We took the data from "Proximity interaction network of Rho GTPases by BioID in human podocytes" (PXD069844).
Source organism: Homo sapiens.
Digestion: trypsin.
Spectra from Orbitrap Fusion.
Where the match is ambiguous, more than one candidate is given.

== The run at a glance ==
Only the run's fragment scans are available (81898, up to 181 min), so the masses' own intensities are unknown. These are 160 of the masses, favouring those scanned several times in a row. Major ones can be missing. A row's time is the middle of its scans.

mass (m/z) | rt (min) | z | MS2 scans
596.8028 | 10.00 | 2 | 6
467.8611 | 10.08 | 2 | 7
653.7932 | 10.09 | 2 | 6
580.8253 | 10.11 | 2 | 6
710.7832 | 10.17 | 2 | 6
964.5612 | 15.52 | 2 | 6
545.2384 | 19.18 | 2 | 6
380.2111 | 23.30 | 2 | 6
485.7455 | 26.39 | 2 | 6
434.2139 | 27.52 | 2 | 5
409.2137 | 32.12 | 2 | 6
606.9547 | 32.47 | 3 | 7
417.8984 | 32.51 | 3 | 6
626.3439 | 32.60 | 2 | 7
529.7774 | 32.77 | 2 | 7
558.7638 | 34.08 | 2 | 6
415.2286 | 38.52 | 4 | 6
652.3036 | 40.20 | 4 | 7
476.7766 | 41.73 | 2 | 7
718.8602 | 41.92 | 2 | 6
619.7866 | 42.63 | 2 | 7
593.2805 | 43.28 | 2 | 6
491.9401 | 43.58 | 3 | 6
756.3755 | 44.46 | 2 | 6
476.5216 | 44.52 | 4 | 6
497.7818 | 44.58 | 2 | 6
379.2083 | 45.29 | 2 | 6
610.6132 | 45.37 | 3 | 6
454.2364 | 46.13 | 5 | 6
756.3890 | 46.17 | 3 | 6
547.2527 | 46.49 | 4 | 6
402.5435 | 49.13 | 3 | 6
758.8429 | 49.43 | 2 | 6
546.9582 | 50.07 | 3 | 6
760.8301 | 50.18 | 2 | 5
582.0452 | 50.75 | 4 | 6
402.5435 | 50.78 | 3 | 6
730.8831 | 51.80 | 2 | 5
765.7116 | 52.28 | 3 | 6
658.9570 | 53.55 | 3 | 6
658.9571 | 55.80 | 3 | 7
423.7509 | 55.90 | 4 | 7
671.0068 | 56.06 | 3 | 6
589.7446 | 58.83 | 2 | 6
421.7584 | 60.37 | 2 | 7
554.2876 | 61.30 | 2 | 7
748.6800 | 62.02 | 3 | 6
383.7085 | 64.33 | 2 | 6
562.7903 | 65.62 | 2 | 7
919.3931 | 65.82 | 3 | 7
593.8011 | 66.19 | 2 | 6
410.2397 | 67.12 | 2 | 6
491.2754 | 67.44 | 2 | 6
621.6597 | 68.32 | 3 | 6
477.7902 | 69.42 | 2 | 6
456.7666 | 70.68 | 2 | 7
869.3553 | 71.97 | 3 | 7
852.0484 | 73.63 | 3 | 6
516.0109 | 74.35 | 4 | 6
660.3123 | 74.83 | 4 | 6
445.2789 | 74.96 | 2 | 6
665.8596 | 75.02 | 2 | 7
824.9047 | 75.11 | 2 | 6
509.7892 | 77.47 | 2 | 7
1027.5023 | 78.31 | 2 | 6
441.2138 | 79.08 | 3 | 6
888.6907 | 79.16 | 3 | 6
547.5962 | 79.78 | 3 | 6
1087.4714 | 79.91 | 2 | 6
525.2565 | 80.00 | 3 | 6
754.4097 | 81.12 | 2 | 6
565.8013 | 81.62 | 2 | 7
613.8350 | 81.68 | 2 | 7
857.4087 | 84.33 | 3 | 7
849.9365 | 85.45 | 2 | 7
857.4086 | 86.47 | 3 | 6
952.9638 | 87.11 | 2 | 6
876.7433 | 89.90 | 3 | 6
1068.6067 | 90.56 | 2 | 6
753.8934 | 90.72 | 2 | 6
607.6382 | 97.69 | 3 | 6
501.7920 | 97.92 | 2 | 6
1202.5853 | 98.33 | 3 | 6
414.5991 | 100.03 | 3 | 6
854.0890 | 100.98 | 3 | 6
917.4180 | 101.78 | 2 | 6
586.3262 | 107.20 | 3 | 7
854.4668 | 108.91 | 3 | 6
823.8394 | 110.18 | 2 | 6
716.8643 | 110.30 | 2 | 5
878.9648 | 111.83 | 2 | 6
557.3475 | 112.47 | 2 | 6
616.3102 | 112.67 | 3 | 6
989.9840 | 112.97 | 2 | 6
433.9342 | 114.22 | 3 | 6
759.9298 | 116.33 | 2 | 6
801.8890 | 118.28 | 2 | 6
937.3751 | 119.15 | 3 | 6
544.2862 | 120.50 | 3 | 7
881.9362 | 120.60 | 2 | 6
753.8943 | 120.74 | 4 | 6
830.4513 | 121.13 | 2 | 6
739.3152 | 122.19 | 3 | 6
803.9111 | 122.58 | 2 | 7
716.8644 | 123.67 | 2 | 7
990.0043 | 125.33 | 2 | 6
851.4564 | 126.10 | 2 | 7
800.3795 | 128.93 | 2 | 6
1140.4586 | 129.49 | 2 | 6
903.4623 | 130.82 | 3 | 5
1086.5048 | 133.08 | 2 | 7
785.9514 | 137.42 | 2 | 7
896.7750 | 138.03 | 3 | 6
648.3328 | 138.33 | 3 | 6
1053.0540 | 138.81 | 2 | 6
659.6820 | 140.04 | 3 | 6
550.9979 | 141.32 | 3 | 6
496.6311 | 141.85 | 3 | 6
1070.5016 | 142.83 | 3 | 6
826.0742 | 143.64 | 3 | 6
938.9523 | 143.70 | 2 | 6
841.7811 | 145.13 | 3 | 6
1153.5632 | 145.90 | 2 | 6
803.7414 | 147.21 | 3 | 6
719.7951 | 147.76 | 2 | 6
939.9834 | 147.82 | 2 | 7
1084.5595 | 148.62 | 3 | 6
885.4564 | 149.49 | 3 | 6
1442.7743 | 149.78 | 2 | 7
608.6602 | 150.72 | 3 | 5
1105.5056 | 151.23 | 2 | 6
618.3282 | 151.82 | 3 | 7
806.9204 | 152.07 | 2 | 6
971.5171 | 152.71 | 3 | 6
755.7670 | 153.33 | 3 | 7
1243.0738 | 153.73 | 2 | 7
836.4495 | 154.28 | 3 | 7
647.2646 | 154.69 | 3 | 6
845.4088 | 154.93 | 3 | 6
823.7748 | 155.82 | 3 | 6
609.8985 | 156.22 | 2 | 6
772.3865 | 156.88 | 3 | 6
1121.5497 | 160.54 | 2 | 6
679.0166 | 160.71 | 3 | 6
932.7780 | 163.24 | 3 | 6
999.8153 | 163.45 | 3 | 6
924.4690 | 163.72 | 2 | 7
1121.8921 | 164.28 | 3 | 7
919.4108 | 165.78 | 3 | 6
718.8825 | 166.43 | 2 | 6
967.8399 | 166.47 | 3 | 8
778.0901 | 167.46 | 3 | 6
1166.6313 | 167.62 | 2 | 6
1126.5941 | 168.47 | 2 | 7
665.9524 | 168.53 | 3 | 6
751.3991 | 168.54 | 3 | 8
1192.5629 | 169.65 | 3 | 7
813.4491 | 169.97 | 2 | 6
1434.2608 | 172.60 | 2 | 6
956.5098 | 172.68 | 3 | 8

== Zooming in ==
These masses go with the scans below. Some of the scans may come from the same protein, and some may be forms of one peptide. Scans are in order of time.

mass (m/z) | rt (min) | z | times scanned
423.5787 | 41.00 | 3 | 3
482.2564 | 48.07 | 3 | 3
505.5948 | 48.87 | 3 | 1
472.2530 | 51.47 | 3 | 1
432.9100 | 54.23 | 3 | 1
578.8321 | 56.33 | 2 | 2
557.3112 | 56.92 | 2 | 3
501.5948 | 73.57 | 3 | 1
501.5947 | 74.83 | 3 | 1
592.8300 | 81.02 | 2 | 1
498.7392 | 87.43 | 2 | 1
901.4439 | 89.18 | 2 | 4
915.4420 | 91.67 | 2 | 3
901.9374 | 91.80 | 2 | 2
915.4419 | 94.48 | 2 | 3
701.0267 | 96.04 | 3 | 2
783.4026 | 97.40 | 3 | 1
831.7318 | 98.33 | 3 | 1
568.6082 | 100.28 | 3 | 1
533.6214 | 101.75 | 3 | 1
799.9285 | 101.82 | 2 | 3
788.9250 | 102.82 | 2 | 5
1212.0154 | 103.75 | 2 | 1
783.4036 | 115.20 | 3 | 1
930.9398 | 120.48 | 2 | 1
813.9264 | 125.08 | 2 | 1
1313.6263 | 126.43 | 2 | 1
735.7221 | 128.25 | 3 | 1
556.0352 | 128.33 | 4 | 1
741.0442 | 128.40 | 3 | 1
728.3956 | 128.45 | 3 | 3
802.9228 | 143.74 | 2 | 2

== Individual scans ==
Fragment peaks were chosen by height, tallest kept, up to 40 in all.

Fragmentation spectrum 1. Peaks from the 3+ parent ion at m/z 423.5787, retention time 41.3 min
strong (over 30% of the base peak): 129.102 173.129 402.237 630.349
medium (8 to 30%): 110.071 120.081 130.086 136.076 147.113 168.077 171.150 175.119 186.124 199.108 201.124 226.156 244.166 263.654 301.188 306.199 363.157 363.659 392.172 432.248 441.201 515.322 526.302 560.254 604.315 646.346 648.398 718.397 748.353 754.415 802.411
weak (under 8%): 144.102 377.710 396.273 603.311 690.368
Fragment ions: y(1) 147.113, y(2) 244.166, y(3) 301.188, y(4) 402.237, y(5) 515.322, y(6) 630.349, b(2) 186.124, b(5) 526.302, b(5)^2 263.654, b(7) 754.415, b(7)^2 377.710, y(1)-H2O 129.102, y(1)-NH3 130.086, y(2)-H2O 226.156, internal PDID 441.201
Proposed sequence: GKKPDIDITGPK [high]
Protein: Neuroblast differentiation-associated protein AHNAK (AHNAK, Q09666)

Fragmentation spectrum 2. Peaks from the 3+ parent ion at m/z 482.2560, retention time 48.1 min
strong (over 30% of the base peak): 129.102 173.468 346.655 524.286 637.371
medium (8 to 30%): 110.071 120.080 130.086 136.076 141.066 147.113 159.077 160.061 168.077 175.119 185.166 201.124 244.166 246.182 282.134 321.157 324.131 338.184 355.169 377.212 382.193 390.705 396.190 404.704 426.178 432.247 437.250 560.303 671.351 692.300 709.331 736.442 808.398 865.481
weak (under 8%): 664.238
Fragment ions: none made
Proposed sequence: unidentified

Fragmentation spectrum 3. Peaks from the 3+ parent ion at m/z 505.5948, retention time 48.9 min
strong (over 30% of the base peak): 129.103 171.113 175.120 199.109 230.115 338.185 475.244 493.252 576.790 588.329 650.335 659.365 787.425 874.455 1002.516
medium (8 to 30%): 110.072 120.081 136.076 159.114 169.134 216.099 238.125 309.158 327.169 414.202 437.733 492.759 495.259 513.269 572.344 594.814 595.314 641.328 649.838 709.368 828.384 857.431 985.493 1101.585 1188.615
Fragment ions: y(1) 175.120, y(2) 338.185, y(3) 475.244, y(3)^2 238.125, y(4) 588.329, y(5) 659.365, y(6) 787.425, y(7) 874.455, y(7)^2 437.733, y(8) 1002.516, y(9) 1101.585, y(10) 1188.615, y(10)^2 594.814, y(12)^2 709.368, b(2) 199.109, b(3) 327.169, b(4) 414.202, b(5) 513.269, b(6) 641.328, y(7)-NH3 857.431, y(8)-NH3 985.493, y(8)-H2O^2 492.759, y(8)-NH3^2 493.252, y(11)-H2O^2 649.838, y(11)-NH3^2 650.335, b(3)-H2O 309.158, b(5)-H2O 495.259, a(2) 171.113, internal QS 216.099, internal TQ 230.115, imm. H 110.072, imm. Y 136.076, y(10)^2 M+1 595.314
Proposed sequence: PTQSVQSQALHYR [high]
Protein: Serine/threonine-protein kinase TAO3 (TAOK3, Q9H2K8)

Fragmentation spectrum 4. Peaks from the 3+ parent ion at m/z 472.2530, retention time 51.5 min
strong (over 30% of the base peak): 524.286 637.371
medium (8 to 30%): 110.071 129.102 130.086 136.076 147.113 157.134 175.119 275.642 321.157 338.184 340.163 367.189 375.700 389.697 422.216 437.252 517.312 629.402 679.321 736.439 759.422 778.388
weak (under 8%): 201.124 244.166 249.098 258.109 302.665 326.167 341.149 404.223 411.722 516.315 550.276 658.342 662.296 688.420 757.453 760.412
Fragment ions: y(1) 175.119, y(2) 338.184, y(3) 437.252, y(4) 524.286, y(5) 637.371, y(6) 736.439, b(3) 422.216, b(4) 550.276, b(4)^2 275.642, b(5) 679.321, b(5)^2 340.163, b(6) 778.388, b(6)^2 389.697, y(2)-NH3 321.157, b(5)-NH3 662.296, a(1) 129.102, internal IS 201.124, internal QE 258.109, imm. H 110.071, imm. Y 136.076
Proposed sequence: [Formyl]-KQHQEVISVYR [low] / K[Formyl]QHQEVISVYR [very low]
Protein: Ankycorbin (RAI14, Q9P0K7), if the peptide is right

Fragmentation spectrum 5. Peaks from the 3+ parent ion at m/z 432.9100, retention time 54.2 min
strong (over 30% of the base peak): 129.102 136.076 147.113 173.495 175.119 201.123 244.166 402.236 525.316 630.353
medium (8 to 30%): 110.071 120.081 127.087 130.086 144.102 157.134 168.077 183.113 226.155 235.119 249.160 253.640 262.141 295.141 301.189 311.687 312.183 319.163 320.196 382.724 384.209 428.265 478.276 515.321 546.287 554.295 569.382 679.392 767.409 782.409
Relative to scan 1, the neutral mass is about 27.99 Da heavier. Recurring here: scan 1's y(1), y(2), y(3), y(4), y(5) and y(6). Moved by the same mass: scan 1's b(5) to 554.295, b(7) to 782.409.
Fragment ions: y(1) 147.113, y(2) 244.166, y(3) 301.189, y(4) 402.236, y(5) 515.321, y(6) 630.353, b(5) 554.295, b(7) 782.409, y(1)-H2O 129.102, y(1)-NH3 130.086, y(2)-H2O 226.155, y(5)-H2O^2 249.160
Proposed sequence: [Formyl]-GKKPDIDITGPK [medium] / GK[Formyl]KPDIDITGPK [very low]
Protein: Neuroblast differentiation-associated protein AHNAK (AHNAK, Q09666), if the peptide is right

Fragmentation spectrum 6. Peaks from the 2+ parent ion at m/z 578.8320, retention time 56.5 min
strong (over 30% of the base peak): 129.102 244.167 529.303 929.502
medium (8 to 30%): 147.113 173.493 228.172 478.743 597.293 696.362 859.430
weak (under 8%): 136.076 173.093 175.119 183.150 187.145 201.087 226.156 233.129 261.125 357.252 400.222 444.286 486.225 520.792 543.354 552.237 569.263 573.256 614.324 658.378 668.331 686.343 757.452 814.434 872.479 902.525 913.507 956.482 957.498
Fragment ions: y(1) 147.113, y(2) 244.167, y(3) 357.252, y(4) 444.286, y(5) 543.354, y(6) 658.378, y(7) 757.452, y(8) 872.479, y(9) 929.502, y(10)^2 529.303, b(2) 228.172, b(4) 400.222, b(6) 614.324, b(9) 913.507, y(1)-H2O 129.102, y(2)-H2O 226.156, y(10)-NH3^2 520.792, b(6)-NH3 597.293, b(7)-NH3 696.362
Proposed sequence: VKGDVDVSLPK [high]
Protein: Neuroblast differentiation-associated protein AHNAK (AHNAK, Q09666)

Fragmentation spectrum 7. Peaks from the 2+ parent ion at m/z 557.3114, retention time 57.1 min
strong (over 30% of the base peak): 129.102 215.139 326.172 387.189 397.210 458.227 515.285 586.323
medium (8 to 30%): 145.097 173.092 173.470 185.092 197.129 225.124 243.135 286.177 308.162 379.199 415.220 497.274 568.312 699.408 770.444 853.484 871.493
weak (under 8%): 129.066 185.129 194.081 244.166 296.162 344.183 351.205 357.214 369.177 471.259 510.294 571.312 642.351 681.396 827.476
Fragment ions: y(2) 244.166, y(9) 871.493, b(2) 243.135, b(6) 571.312, y(1)-H2O 129.102, y(9)-H2O 853.484, b(2)-H2O 225.124, b(3)-H2O 296.162, a(2) 215.139, a(3) 286.177, internal GIEP 397.210
Proposed sequence: LEAVGTGIEPK [fairly high]
Protein: Zinc finger protein 28 homolog (ZFP28, Q8NHY6)

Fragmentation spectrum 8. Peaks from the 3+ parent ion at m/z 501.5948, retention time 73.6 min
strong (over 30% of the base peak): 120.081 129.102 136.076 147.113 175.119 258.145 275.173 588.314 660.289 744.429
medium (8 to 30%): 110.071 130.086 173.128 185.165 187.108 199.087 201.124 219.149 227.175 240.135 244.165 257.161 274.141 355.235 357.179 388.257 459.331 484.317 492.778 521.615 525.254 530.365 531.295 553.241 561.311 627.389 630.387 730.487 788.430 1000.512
Fragment ions: y(1) 147.113, y(2) 275.173, y(3) 388.257, y(5) 630.387, y(6) 744.429, b(2) 274.141, b(5) 660.289, y(1)-H2O 129.102, y(1)-NH3 130.086, y(2)-H2O 257.161, y(2)-NH3 258.145, y(4)-NH3 484.317, internal LLQ 355.235, internal QEV 357.179
Proposed sequence: SK[Carboxymethyl]EQEVNELLQK [medium]
Protein: Ankycorbin (RAI14, Q9P0K7), if the peptide is right

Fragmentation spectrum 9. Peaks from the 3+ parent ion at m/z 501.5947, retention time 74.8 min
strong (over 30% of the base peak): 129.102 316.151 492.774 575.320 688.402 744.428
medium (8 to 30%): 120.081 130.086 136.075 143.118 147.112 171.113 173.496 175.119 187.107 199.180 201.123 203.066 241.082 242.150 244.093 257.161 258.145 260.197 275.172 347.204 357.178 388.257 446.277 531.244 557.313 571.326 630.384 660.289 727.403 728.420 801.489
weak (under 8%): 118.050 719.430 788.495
Fragment ions: y(1) 147.112, y(2) 275.172, y(3) 388.257, y(5) 630.384, y(6) 744.428, b(4) 531.244, b(5) 660.289, y(1)-H2O 129.102, y(1)-NH3 130.086, y(2)-H2O 257.161, y(2)-NH3 258.145, y(6)-NH3 727.403, internal QEV 357.178
Proposed sequence: SK[Carboxymethyl]EQEVNELLQK [medium]
Protein: Ankycorbin (RAI14, Q9P0K7), if the peptide is right

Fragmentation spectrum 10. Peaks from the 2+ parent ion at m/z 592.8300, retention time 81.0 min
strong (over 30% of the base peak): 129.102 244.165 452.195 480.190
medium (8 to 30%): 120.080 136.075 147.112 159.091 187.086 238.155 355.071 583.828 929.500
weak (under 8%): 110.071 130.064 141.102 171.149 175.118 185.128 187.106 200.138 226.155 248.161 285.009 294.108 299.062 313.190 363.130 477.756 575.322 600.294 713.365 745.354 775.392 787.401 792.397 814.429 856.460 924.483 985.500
Fragment ions: y(1) 147.112, y(2) 244.165, y(9) 929.500, b(3) 313.190, y(1)-H2O 129.102, y(2)-H2O 226.155, b(2)-H2O 238.155, b(9)-NH3 924.483, parent-H2O^2 583.828
Proposed sequence: [Formyl]-VKGDVDVSLPK [low]
Protein: Neuroblast differentiation-associated protein AHNAK (AHNAK, Q09666), if the peptide is right

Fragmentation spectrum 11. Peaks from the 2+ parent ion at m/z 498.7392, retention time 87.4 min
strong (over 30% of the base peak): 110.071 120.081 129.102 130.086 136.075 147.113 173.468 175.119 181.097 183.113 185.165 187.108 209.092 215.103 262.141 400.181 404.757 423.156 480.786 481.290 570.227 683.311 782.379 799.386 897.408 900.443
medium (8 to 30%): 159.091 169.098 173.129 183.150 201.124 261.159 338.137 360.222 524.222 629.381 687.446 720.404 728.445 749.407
Fragment ions: y(1) 147.113, y(2) 262.141, y(3) 423.156, y(4) 570.227, y(5) 683.311, y(6) 782.379, y(7) 897.408, b(2) 215.103, y(1)-H2O 129.102, y(1)-NH3 130.086, a(2) 187.108, internal IF 261.159, imm. F 120.081
Proposed sequence: VDVIFC[Carboxymethyl]DK [high]
Protein: Ubiquitin carboxyl-terminal hydrolase 7 (USP7, Q93009)

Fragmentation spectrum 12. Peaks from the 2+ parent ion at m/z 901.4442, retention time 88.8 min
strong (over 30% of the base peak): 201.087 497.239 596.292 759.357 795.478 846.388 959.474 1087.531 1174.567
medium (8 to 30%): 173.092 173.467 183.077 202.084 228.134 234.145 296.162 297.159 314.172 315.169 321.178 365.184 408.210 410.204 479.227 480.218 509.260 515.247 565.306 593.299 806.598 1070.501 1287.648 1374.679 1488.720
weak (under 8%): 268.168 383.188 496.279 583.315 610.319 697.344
Fragment ions: y(2) 234.145, y(3) 321.178, y(4) 408.210, y(5) 509.260, y(6) 596.292, y(7) 759.357, y(8) 846.388, y(9) 959.474, y(10) 1087.531, y(11) 1174.567, y(12) 1287.648, y(13) 1374.679, y(14) 1488.720, b(2) 201.087, b(3) 314.172, b(5) 515.247, y(10)-NH3 1070.501, b(2)-H2O 183.077, b(3)-H2O 296.162, b(4)-H2O 410.204, b(5)-H2O 497.239, b(6)-H2O 610.319, a(2) 173.092, internal NS 202.084, internal LN 228.134, internal LNS-H2O 297.159, internal LNS 315.169
Proposed sequence: EALNSLSQLSYSTSSSK [high]
Protein: Ankycorbin (RAI14, Q9P0K7)

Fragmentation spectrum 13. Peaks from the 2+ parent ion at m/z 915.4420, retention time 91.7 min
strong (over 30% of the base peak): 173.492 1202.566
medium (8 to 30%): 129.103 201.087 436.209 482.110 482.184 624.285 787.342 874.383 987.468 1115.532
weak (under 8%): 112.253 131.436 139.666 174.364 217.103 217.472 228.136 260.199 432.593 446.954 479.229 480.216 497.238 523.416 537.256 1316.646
Fragment ions: y(4) 436.209, y(5) 537.256, y(6) 624.285, y(7) 787.342, y(8) 874.383, y(9) 987.468, y(10) 1115.532, y(11) 1202.566, b(2) 201.087, y(1)-H2O 129.103, b(5)-H2O 497.238, internal LN 228.136
Proposed sequence: EALNSLSQLSYSTSS[Formyl]SK [very low] / EALNSLSQLSYSTSSS[Formyl]K [very low] / EALNSLSQLSYSTS[Formyl]SSK [very low]
Protein: Ankycorbin (RAI14, Q9P0K7)

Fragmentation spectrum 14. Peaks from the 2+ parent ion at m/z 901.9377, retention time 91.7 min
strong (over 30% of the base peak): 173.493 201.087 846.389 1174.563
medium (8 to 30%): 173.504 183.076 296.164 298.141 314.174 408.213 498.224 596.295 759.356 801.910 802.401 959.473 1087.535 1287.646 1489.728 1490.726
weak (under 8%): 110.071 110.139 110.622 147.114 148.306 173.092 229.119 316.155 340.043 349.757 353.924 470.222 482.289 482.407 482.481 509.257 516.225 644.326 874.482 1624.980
Against scan 12, the neutral mass is about 0.99 Da heavier. Shared peaks include scan 12's y(5), y(6), y(7), y(8), y(9), y(10), y(11) and y(12). Moved by the same mass: scan 12's b(5) to 516.225, y(14) to 1489.728.
Fragment ions: y(1) 147.114, y(4) 408.213, y(5) 509.257, y(6) 596.295, y(7) 759.356, y(8) 846.389, y(9) 959.473, y(10) 1087.535, y(11) 1174.563, y(12) 1287.646, y(12)^2 644.326, y(14) 1489.728, y(15)^2 801.910, b(2) 201.087, b(3) 314.174, b(5) 516.225, b(2)-H2O 183.076, b(3)-H2O 296.164, b(5)-H2O 498.224, a(2) 173.092, internal LN[Deamidated] 229.119, y(14) M+1 1490.726
Proposed sequence: EALN[Deamidated]SLSQLSYSTSSSK [high]
Protein: Ankycorbin (RAI14, Q9P0K7)

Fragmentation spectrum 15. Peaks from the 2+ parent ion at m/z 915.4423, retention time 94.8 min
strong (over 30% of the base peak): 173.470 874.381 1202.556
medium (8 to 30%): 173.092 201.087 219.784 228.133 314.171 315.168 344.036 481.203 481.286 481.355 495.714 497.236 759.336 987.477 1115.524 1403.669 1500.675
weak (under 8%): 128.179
Fragment ions: y(8) 874.381, y(10) 1115.524, y(11) 1202.556, b(2) 201.087, b(3) 314.171, b(5)-H2O 497.236, a(2) 173.092, internal LN 228.133, internal LNS 315.168
Proposed sequence: EALNSLSQLSYSTSS[Formyl]SK [very low] / EALNSLSQLSYSTSSS[Formyl]K [very low] / EALNSLSQLSYS[Formyl]TSSSK [very low] / EALNSLSQLSYSTS[Formyl]SSK [very low]
Protein: Ankycorbin (RAI14, Q9P0K7), if the peptide is right

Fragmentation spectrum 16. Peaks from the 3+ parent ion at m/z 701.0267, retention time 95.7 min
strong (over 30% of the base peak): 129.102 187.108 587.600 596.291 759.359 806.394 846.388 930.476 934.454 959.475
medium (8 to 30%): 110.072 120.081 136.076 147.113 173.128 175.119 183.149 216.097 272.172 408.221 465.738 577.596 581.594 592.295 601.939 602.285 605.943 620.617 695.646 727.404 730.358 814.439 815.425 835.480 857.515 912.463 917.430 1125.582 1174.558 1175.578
Against scan 12, this peptide measures about 299.18 Da heavier. Recurring here: that scan's y(6), y(7), y(8), y(9) and y(11). Shifted by that mass: scan 12's b(5) to 814.439 (b(7) here).
Fragment ions: y(1) 147.113, y(6) 596.291, y(7) 759.359, y(8) 846.388, y(9) 959.475, y(11) 1174.558, b(6) 727.404, b(7) 814.439, b(17)^2 934.454, y(1)-H2O 129.102, b(10)-NH3 1125.582, imm. Y 136.076
Proposed sequence: LK[Carboxymethyl]EALNSLSQLSYSTSSSK [medium]
Protein: Ankycorbin (RAI14, Q9P0K7), if the peptide is right

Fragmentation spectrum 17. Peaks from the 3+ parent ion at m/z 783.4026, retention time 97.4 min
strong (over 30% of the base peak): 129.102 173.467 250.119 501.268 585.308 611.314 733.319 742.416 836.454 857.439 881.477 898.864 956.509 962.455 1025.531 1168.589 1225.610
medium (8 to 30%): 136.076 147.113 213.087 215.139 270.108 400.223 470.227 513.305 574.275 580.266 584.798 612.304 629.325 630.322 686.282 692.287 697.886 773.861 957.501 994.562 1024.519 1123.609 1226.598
Fragment ions: y(1) 147.113, y(5) 501.268, y(6) 629.325, y(7) 742.416, y(8) 857.439, y(9) 956.509, y(11) 1168.589, y(11)^2 584.798, y(12) 1225.610, b(5) 513.305, b(9) 881.477, b(10) 994.562, b(11) 1123.609, y(1)-H2O 129.102, y(6)-H2O 611.314, y(6)-NH3 612.304, internal PS[Formyl] 213.087, internal GPD 270.108, internal KGDV 400.223
Proposed sequence: IKGDVPS[Formyl]VGLEGPDVDLQGPEAK [fairly high]
Protein: Neuroblast differentiation-associated protein AHNAK (AHNAK, Q09666)

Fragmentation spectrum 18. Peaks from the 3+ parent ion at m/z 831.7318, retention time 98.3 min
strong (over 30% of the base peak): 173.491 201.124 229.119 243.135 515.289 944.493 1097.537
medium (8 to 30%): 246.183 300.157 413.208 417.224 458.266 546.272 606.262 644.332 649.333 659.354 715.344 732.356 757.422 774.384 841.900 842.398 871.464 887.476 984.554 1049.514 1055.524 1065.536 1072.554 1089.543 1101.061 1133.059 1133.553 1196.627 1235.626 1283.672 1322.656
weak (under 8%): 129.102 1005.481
Fragment ions: y(2) 246.183, y(4) 458.266, y(5) 515.289, y(6) 644.332, y(7) 757.422, y(8) 871.464, y(9) 984.554, y(11) 1196.627, y(12) 1283.672, y(15)^2 841.900, y(18)^2 1005.481, y(20)^2 1097.537, y(21)^2 1133.059, b(2) 229.119, b(3) 300.157, y(1)-H2O 129.102, y(20)-CH4SO^2 1065.536, y(21)-CH4SO^2 1101.061, a(2) 201.124, internal IE 243.135, internal PSLD 413.208, y(15)^2 M+1 842.398, y(21)^2 M+1 1133.553
Proposed sequence: VEAPSLDVHM[Oxidation]DSPDINIEGPDVK [high]
Protein: Neuroblast differentiation-associated protein AHNAK (AHNAK, Q09666)

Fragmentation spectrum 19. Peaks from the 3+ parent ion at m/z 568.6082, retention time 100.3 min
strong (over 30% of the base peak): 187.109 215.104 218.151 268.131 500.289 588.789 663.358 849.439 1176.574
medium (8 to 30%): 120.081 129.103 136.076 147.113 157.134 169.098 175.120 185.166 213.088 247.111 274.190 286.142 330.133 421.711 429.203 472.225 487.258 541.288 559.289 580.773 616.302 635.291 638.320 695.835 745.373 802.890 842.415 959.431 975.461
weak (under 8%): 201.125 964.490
Fragment ions: y(1) 147.113, y(2) 218.151, y(5) 487.258, y(6) 616.302, y(11) 1176.574, y(11)^2 588.789, y(12)^2 638.320, y(13)^2 695.835, y(14)^2 745.373, y(15)^2 802.890, b(2) 215.104, b(4) 429.203, b(9) 975.461, y(1)-H2O 129.103, y(2)-NH3 201.125, a(2) 187.109, internal PD 213.088, internal DVD 330.133
Proposed sequence: VDVDVPDVNIEGPDAK and a sodium ion in place of a proton (+21.982 Da), position not fixed by the fragments [fairly high]
Protein: Neuroblast differentiation-associated protein AHNAK (AHNAK, Q09666)

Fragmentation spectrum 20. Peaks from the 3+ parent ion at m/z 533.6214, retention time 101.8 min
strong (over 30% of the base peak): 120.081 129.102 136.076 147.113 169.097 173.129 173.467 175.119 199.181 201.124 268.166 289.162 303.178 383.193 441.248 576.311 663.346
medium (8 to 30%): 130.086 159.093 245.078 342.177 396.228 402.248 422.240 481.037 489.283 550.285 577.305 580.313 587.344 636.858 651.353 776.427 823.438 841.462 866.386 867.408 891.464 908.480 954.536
Fragment ions: y(1) 175.119, y(3) 289.162, y(4) 402.248, y(5) 489.283, y(6) 576.311, y(7) 663.346, y(8) 776.427, y(9) 891.464, b(4) 342.177, b(5) 441.248, b(9) 823.438, internal VPA 268.166, internal PAVD 383.193, internal QVPA 396.228
Proposed sequence: GGVQVPAVDISSSLGGR [high]
Protein: Neuroblast differentiation-associated protein AHNAK (AHNAK, Q09666)

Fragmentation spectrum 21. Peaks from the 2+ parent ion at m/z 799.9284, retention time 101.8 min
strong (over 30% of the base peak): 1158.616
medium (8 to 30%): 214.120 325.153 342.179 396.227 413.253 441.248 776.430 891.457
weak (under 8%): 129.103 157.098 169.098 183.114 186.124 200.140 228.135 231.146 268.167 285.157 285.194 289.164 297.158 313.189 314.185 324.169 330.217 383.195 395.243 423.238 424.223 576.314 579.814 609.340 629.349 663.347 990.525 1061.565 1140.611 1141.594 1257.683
The same neutral mass as scan 20, in a different charge state and at about the same time. Shared peaks include scan 20's b(4), b(5), y(3), y(6), y(7), y(8) and y(9).
Fragment ions: y(3) 289.164, y(6) 576.314, y(7) 663.347, y(8) 776.430, y(9) 891.457, y(10) 990.525, y(11) 1061.565, y(12) 1158.616, y(12)^2 579.814, y(13) 1257.683, y(13)^2 629.349, b(3) 214.120, b(4) 342.179, b(5) 441.248, b(7) 609.340, y(12)-H2O 1140.611, y(12)-NH3 1141.594, b(4)-H2O 324.169, b(4)-NH3 325.153, b(5)-H2O 423.238, b(5)-NH3 424.223, a(3) 186.124, a(4) 314.185, a(5) 413.253, internal GV-CO 129.103, internal GV 157.098, internal PA 169.098, internal VQ-CO 200.140, internal VQ 228.135, internal VPA 268.167, internal GVQ 285.157, internal PAVD 383.195, internal QVPA 396.227
Proposed sequence: GGVQVPAVDISSSLGGR [high]
Protein: Neuroblast differentiation-associated protein AHNAK (AHNAK, Q09666)

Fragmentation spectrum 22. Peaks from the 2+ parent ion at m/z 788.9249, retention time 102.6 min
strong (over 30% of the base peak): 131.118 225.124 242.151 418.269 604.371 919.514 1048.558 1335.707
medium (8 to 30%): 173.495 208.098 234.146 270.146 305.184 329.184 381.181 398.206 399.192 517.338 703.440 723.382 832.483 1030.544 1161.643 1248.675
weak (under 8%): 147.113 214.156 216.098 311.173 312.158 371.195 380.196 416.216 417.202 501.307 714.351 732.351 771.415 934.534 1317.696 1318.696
Fragment ions: y(1) 147.113, y(2) 234.146, y(3) 305.184, y(4) 418.269, y(5) 517.338, y(6) 604.371, y(7) 703.440, y(8) 832.483, y(9) 919.514, y(10) 1048.558, y(11) 1161.643, y(12) 1248.675, y(13) 1335.707, b(2) 242.151, b(3) 329.184, b(4) 416.216, y(10)-H2O 1030.544, y(13)-H2O 1317.696, y(14)-H2O^2 723.382, b(2)-NH3 225.124, b(3)-H2O 311.173, b(3)-NH3 312.158, b(4)-H2O 398.206, b(4)-NH3 399.192, a(2) 214.156, internal QS 216.098, internal SSLE 417.202, y(13)-H2O M+1 1318.696
Proposed sequence: LQSSLESEVSVLASK [high]
Protein: Ankycorbin (RAI14, Q9P0K7)

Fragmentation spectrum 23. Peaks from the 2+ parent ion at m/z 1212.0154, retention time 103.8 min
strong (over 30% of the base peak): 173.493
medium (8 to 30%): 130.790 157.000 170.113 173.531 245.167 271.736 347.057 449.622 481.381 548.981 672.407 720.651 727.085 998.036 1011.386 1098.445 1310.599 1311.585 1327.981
Fragment ions: y(8) 1011.386, y(9) 1098.445, y(11) 1310.599
Proposed sequence: EVFSSC[Carboxymethyl]SSEVVLSGDDEEYQR [low]
Protein: Neuroblast differentiation-associated protein AHNAK (AHNAK, Q09666), if the peptide is right

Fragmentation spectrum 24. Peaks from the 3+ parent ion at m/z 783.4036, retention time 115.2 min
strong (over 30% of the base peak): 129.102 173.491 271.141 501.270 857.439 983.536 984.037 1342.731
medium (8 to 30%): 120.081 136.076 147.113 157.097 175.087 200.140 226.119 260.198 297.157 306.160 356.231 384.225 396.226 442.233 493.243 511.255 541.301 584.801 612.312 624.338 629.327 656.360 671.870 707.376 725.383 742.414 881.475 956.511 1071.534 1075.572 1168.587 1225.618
The same precursor as scan 17, but 18 min later. A modification may sit on another residue here, which would move the fragments between the two sites. Recurring here: that scan's y(5), y(6), y(7), y(8), y(9), y(11), y(11)^2 and y(12).
Fragment ions: y(1) 147.113, y(5) 501.270, y(6) 629.327, y(7) 742.414, y(8) 857.439, y(9) 956.511, y(10) 1071.534, y(11) 1168.587, y(11)^2 584.801, y(12) 1225.618, b(4) 442.233, b(5) 541.301, b(7) 725.383, b(9) 881.475, y(1)-H2O 129.102, y(2)-H2O 200.140, y(6)-H2O^2 306.160, b(7)-H2O 707.376, internal LQGP 396.226
Proposed sequence: [Formyl]-IKGDVPSVGLEGPDVDLQGPEAK [medium]
Protein: Neuroblast differentiation-associated protein AHNAK (AHNAK, Q09666), if the peptide is right

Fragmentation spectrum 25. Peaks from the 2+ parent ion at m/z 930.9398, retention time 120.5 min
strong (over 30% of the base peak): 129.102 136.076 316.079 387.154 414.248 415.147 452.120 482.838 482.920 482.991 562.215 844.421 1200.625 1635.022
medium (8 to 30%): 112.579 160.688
Fragment ions: y(4) 414.248, y(8) 844.421, b(3) 316.079, b(4) 415.147, b(5) 562.215, a(4) 387.154
Proposed sequence: [Formyl]-DDGVFVQEVTQNSPAAR [low]
Protein: Neuroblast differentiation-associated protein AHNAK (AHNAK, Q09666), if the peptide is right

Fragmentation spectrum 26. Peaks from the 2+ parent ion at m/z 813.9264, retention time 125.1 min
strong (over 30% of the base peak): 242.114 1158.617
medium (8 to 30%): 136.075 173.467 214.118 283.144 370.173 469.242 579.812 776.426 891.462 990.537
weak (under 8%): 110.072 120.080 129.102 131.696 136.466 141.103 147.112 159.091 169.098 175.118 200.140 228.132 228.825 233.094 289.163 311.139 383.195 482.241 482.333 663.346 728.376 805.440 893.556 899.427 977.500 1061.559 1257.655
Against scan 20, the neutral mass is about 28.00 Da heavier. Recurring here: that scan's y(1), y(3), y(7), y(8) and y(9). Moved by the same mass: scan 20's b(4) to 370.173, b(5) to 469.242.
Fragment ions: y(1) 175.118, y(3) 289.163, y(7) 663.346, y(8) 776.426, y(9) 891.462, y(10) 990.537, y(11) 1061.559, y(12) 1158.617, y(12)^2 579.812, b(3) 242.114, b(4) 370.173, b(5) 469.242, a(3) 214.118, internal PA-CO 141.103, internal PA 169.098, internal PAVD 383.195
Proposed sequence: [Formyl]-GGVQVPAVDISSSLGGR [fairly high]
Protein: Neuroblast differentiation-associated protein AHNAK (AHNAK, Q09666)

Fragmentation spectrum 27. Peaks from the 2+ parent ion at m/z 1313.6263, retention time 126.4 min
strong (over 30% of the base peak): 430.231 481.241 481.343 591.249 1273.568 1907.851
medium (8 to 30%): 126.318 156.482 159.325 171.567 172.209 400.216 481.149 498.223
Fragment ions: y(4) 430.231, y(5) 591.249, y(11) 1273.568
Proposed sequence: LEGDLTGPSVGVEVPDVELEC[Carboxymethyl]PDAK [low]
Protein: Neuroblast differentiation-associated protein AHNAK (AHNAK, Q09666), if the peptide is right

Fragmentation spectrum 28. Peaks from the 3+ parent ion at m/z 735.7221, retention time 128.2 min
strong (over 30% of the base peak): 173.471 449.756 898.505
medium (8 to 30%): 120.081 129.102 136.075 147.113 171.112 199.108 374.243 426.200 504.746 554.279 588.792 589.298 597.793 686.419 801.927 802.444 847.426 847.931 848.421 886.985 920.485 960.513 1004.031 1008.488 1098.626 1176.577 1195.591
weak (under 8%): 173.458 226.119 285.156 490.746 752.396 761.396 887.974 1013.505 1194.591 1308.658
Fragment ions: none made
Proposed sequence: none found

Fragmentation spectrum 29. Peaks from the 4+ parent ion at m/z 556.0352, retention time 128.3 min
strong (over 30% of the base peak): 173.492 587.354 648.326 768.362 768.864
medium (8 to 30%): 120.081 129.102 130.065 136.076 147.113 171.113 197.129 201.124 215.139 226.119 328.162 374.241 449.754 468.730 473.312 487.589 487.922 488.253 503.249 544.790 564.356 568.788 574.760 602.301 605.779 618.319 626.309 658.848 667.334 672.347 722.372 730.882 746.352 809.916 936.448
Fragment ions: y(1) 147.113, y(3) 374.241, y(4) 473.312, y(5) 587.354, y(8) 936.448, y(8)^2 468.730, y(10)^2 568.788, y(11)^2 618.319, y(13)^2 730.882, y(15)^2 809.916, y(1)-H2O 129.102, y(13)-NH3^2 722.372, b(7)-H2O 672.347, a(2) 171.113, internal NVN 328.162, imm. F 120.081
Proposed sequence: TPSFGISAPQVSIPDVNVNLK, carrying a calcium ion in place of two protons (+37.947 Da) at an undetermined site [low]
Protein: Neuroblast differentiation-associated protein AHNAK (AHNAK, Q09666), if the peptide is right

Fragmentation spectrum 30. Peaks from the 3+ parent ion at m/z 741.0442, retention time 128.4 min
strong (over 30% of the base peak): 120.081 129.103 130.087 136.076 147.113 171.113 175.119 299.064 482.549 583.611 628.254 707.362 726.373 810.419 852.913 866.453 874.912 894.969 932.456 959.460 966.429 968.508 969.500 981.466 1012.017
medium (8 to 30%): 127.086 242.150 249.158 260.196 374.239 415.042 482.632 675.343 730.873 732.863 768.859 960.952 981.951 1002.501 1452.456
Fragment ions: y(1) 147.113, y(2) 260.196, y(3) 374.239, y(13)^2 730.873, y(16)^2 866.453, y(17)^2 894.969, y(18)^2 968.508, y(19)^2 1012.017, y(20)^3 707.362, y(1)-H2O 129.103, y(1)-NH3 130.087, a(2) 171.113, imm. F 120.081
Proposed sequence: TPSFGISAPQVSIPDVNVNLK + a calcium ion in place of two protons (+37.947 Da) (site open) [low]
Protein: Neuroblast differentiation-associated protein AHNAK (AHNAK, Q09666), if the peptide is right

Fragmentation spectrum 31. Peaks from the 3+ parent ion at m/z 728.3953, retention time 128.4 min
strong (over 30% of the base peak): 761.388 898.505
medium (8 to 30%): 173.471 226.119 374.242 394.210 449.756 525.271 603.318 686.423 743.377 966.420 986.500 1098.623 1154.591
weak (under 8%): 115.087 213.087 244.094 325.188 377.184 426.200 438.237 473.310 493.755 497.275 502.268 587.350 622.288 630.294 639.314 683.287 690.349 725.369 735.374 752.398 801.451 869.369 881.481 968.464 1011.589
Fragment ions: y(3) 374.242, y(4) 473.310, y(5) 587.350, y(6) 686.423, y(7) 801.451, y(8) 898.505, y(8)^2 449.756, y(9) 1011.589, y(10) 1098.623, b(6) 603.318, b(7) 690.349, b(8) 761.388, b(10) 986.500, y(8)-NH3 881.481, b(8)-H2O 743.377, b(12)-H2O 1154.591, internal PD 213.087, internal PQ 226.119, internal PQV 325.188, internal PDVN 426.200, internal PSFGI 502.268, internal PDVNV 525.271, internal PDVNVN 639.314
Proposed sequence: TPSFGISAPQVSIPDVNVNLK [high]
Protein: Neuroblast differentiation-associated protein AHNAK (AHNAK, Q09666)

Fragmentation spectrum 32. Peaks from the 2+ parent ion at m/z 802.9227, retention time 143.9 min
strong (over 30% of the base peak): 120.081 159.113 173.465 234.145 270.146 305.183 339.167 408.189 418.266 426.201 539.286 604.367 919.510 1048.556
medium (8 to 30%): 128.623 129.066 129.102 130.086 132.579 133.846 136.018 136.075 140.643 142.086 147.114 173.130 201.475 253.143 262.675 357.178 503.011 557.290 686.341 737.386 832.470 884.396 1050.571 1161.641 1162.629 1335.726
Compared with scan 22, the neutral mass is about 28.00 Da heavier. Recurring here: scan 22's y(2), y(3), y(4), y(6), y(8), y(9), y(10) and y(11). Moved by the same mass: scan 22's b(2) to 270.146, b(3) to 357.178.
Fragment ions: y(1) 147.114, y(2) 234.145, y(3) 305.183, y(4) 418.266, y(6) 604.367, y(8) 832.470, y(9) 919.510, y(10) 1048.556, y(11) 1161.641, b(1) 142.086, b(2) 270.146, b(3) 357.178, b(5) 557.290, b(6) 686.341, y(1)-H2O 129.102, y(1)-NH3 130.086, b(3)-H2O 339.167, b(4)-H2O 426.201, b(5)-H2O 539.286, b(8)-H2O 884.396
Proposed sequence: [Formyl]-LQSSLESEVSVLASK [fairly high]
Protein: Ankycorbin (RAI14, Q9P0K7)

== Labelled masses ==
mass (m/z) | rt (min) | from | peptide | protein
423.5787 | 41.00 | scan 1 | GKKPDIDITGPK | AHNAK
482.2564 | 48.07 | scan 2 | unassigned | -
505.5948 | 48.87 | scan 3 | PTQSVQSQALHYR | TAOK3
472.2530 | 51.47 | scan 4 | [Formyl]-KQHQEVISVYR (uncertain) | RAI14, if the peptide is right
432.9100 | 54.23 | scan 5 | [Formyl]-GKKPDIDITGPK (uncertain) | AHNAK, if the peptide is right
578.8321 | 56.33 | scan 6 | VKGDVDVSLPK | AHNAK
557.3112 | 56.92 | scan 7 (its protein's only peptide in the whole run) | LEAVGTGIEPK | ZFP28 (rests on one peptide)
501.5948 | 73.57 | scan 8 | SK[Carboxymethyl]EQEVNELLQK (uncertain) | RAI14, if the peptide is right
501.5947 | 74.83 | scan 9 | SK[Carboxymethyl]EQEVNELLQK (uncertain) | RAI14, if the peptide is right
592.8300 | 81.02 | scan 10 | [Formyl]-VKGDVDVSLPK (only a guess) | AHNAK, if the peptide is right
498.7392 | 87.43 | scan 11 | VDVIFC[Carboxymethyl]DK | USP7
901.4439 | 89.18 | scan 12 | EALNSLSQLSYSTSSSK | RAI14
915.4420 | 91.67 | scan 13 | EALNSLSQLSYSTSS[Formyl]SK (site uncertain) | RAI14
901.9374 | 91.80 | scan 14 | EALN[Deamidated]SLSQLSYSTSSSK | RAI14
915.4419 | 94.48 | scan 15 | EALNSLSQLSYSTSS[Formyl]SK (only a guess) | RAI14, if the peptide is right
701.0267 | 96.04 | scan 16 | LK[Carboxymethyl]EALNSLSQLSYSTSSSK (uncertain) | RAI14, if the peptide is right
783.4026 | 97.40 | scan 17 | IKGDVPS[Formyl]VGLEGPDVDLQGPEAK | AHNAK
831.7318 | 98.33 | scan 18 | VEAPSLDVHM[Oxidation]DSPDINIEGPDVK | AHNAK
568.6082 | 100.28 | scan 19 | VDVDVPDVNIEGPDAK + a sodium ion in place of a proton (+21.982 Da) (site open) | AHNAK
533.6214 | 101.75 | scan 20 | GGVQVPAVDISSSLGGR | AHNAK
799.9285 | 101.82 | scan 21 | GGVQVPAVDISSSLGGR | AHNAK
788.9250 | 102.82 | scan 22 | LQSSLESEVSVLASK | RAI14
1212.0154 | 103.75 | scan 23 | EVFSSC[Carboxymethyl]SSEVVLSGDDEEYQR (uncertain) | AHNAK, if the peptide is right
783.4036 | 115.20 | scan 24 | [Formyl]-IKGDVPSVGLEGPDVDLQGPEAK (uncertain) | AHNAK, if the peptide is right
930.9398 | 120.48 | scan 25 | [Formyl]-DDGVFVQEVTQNSPAAR (only a guess) | AHNAK, if the peptide is right
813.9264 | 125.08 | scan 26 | [Formyl]-GGVQVPAVDISSSLGGR | AHNAK
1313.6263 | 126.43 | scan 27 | LEGDLTGPSVGVEVPDVELEC[Carboxymethyl]PDAK (uncertain) | AHNAK, if the peptide is right
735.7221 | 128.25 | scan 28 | unassigned | -
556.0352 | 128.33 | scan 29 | TPSFGISAPQVSIPDVNVNLK and a calcium ion in place of two protons (+37.947 Da), position not fixed by the fragments (only a guess) | AHNAK, if the peptide is right
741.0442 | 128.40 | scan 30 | TPSFGISAPQVSIPDVNVNLK plus a calcium ion in place of two protons (+37.947 Da), site not determined (only a guess) | AHNAK, if the peptide is right
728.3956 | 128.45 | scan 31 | TPSFGISAPQVSIPDVNVNLK | AHNAK
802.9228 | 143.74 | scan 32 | [Formyl]-LQSSLESEVSVLASK | RAI14

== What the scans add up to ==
- Scans 1, 6, 17, 18, 19, 20, 21, 26 and 31: 7 peptides of Neuroblast differentiation-associated protein AHNAK (AHNAK, Q09666). These scans cover residues 271-287, 2131-2141, 3186-3201, 3373-3384, 4949-4971, 5184-5204 and 5208-5230 of its 5890 residues. Scans 5, 10, 23, 24, 25, 27, 29 and 30 may belong here too.
- Scans 12, 13, 14, 22 and 32: 2 peptides of Ankycorbin (RAI14, Q9P0K7). These scans cover residues 792-806 and 896-912 of its 980 residues. Scans 4, 8, 9, 15 and 16 may belong here too.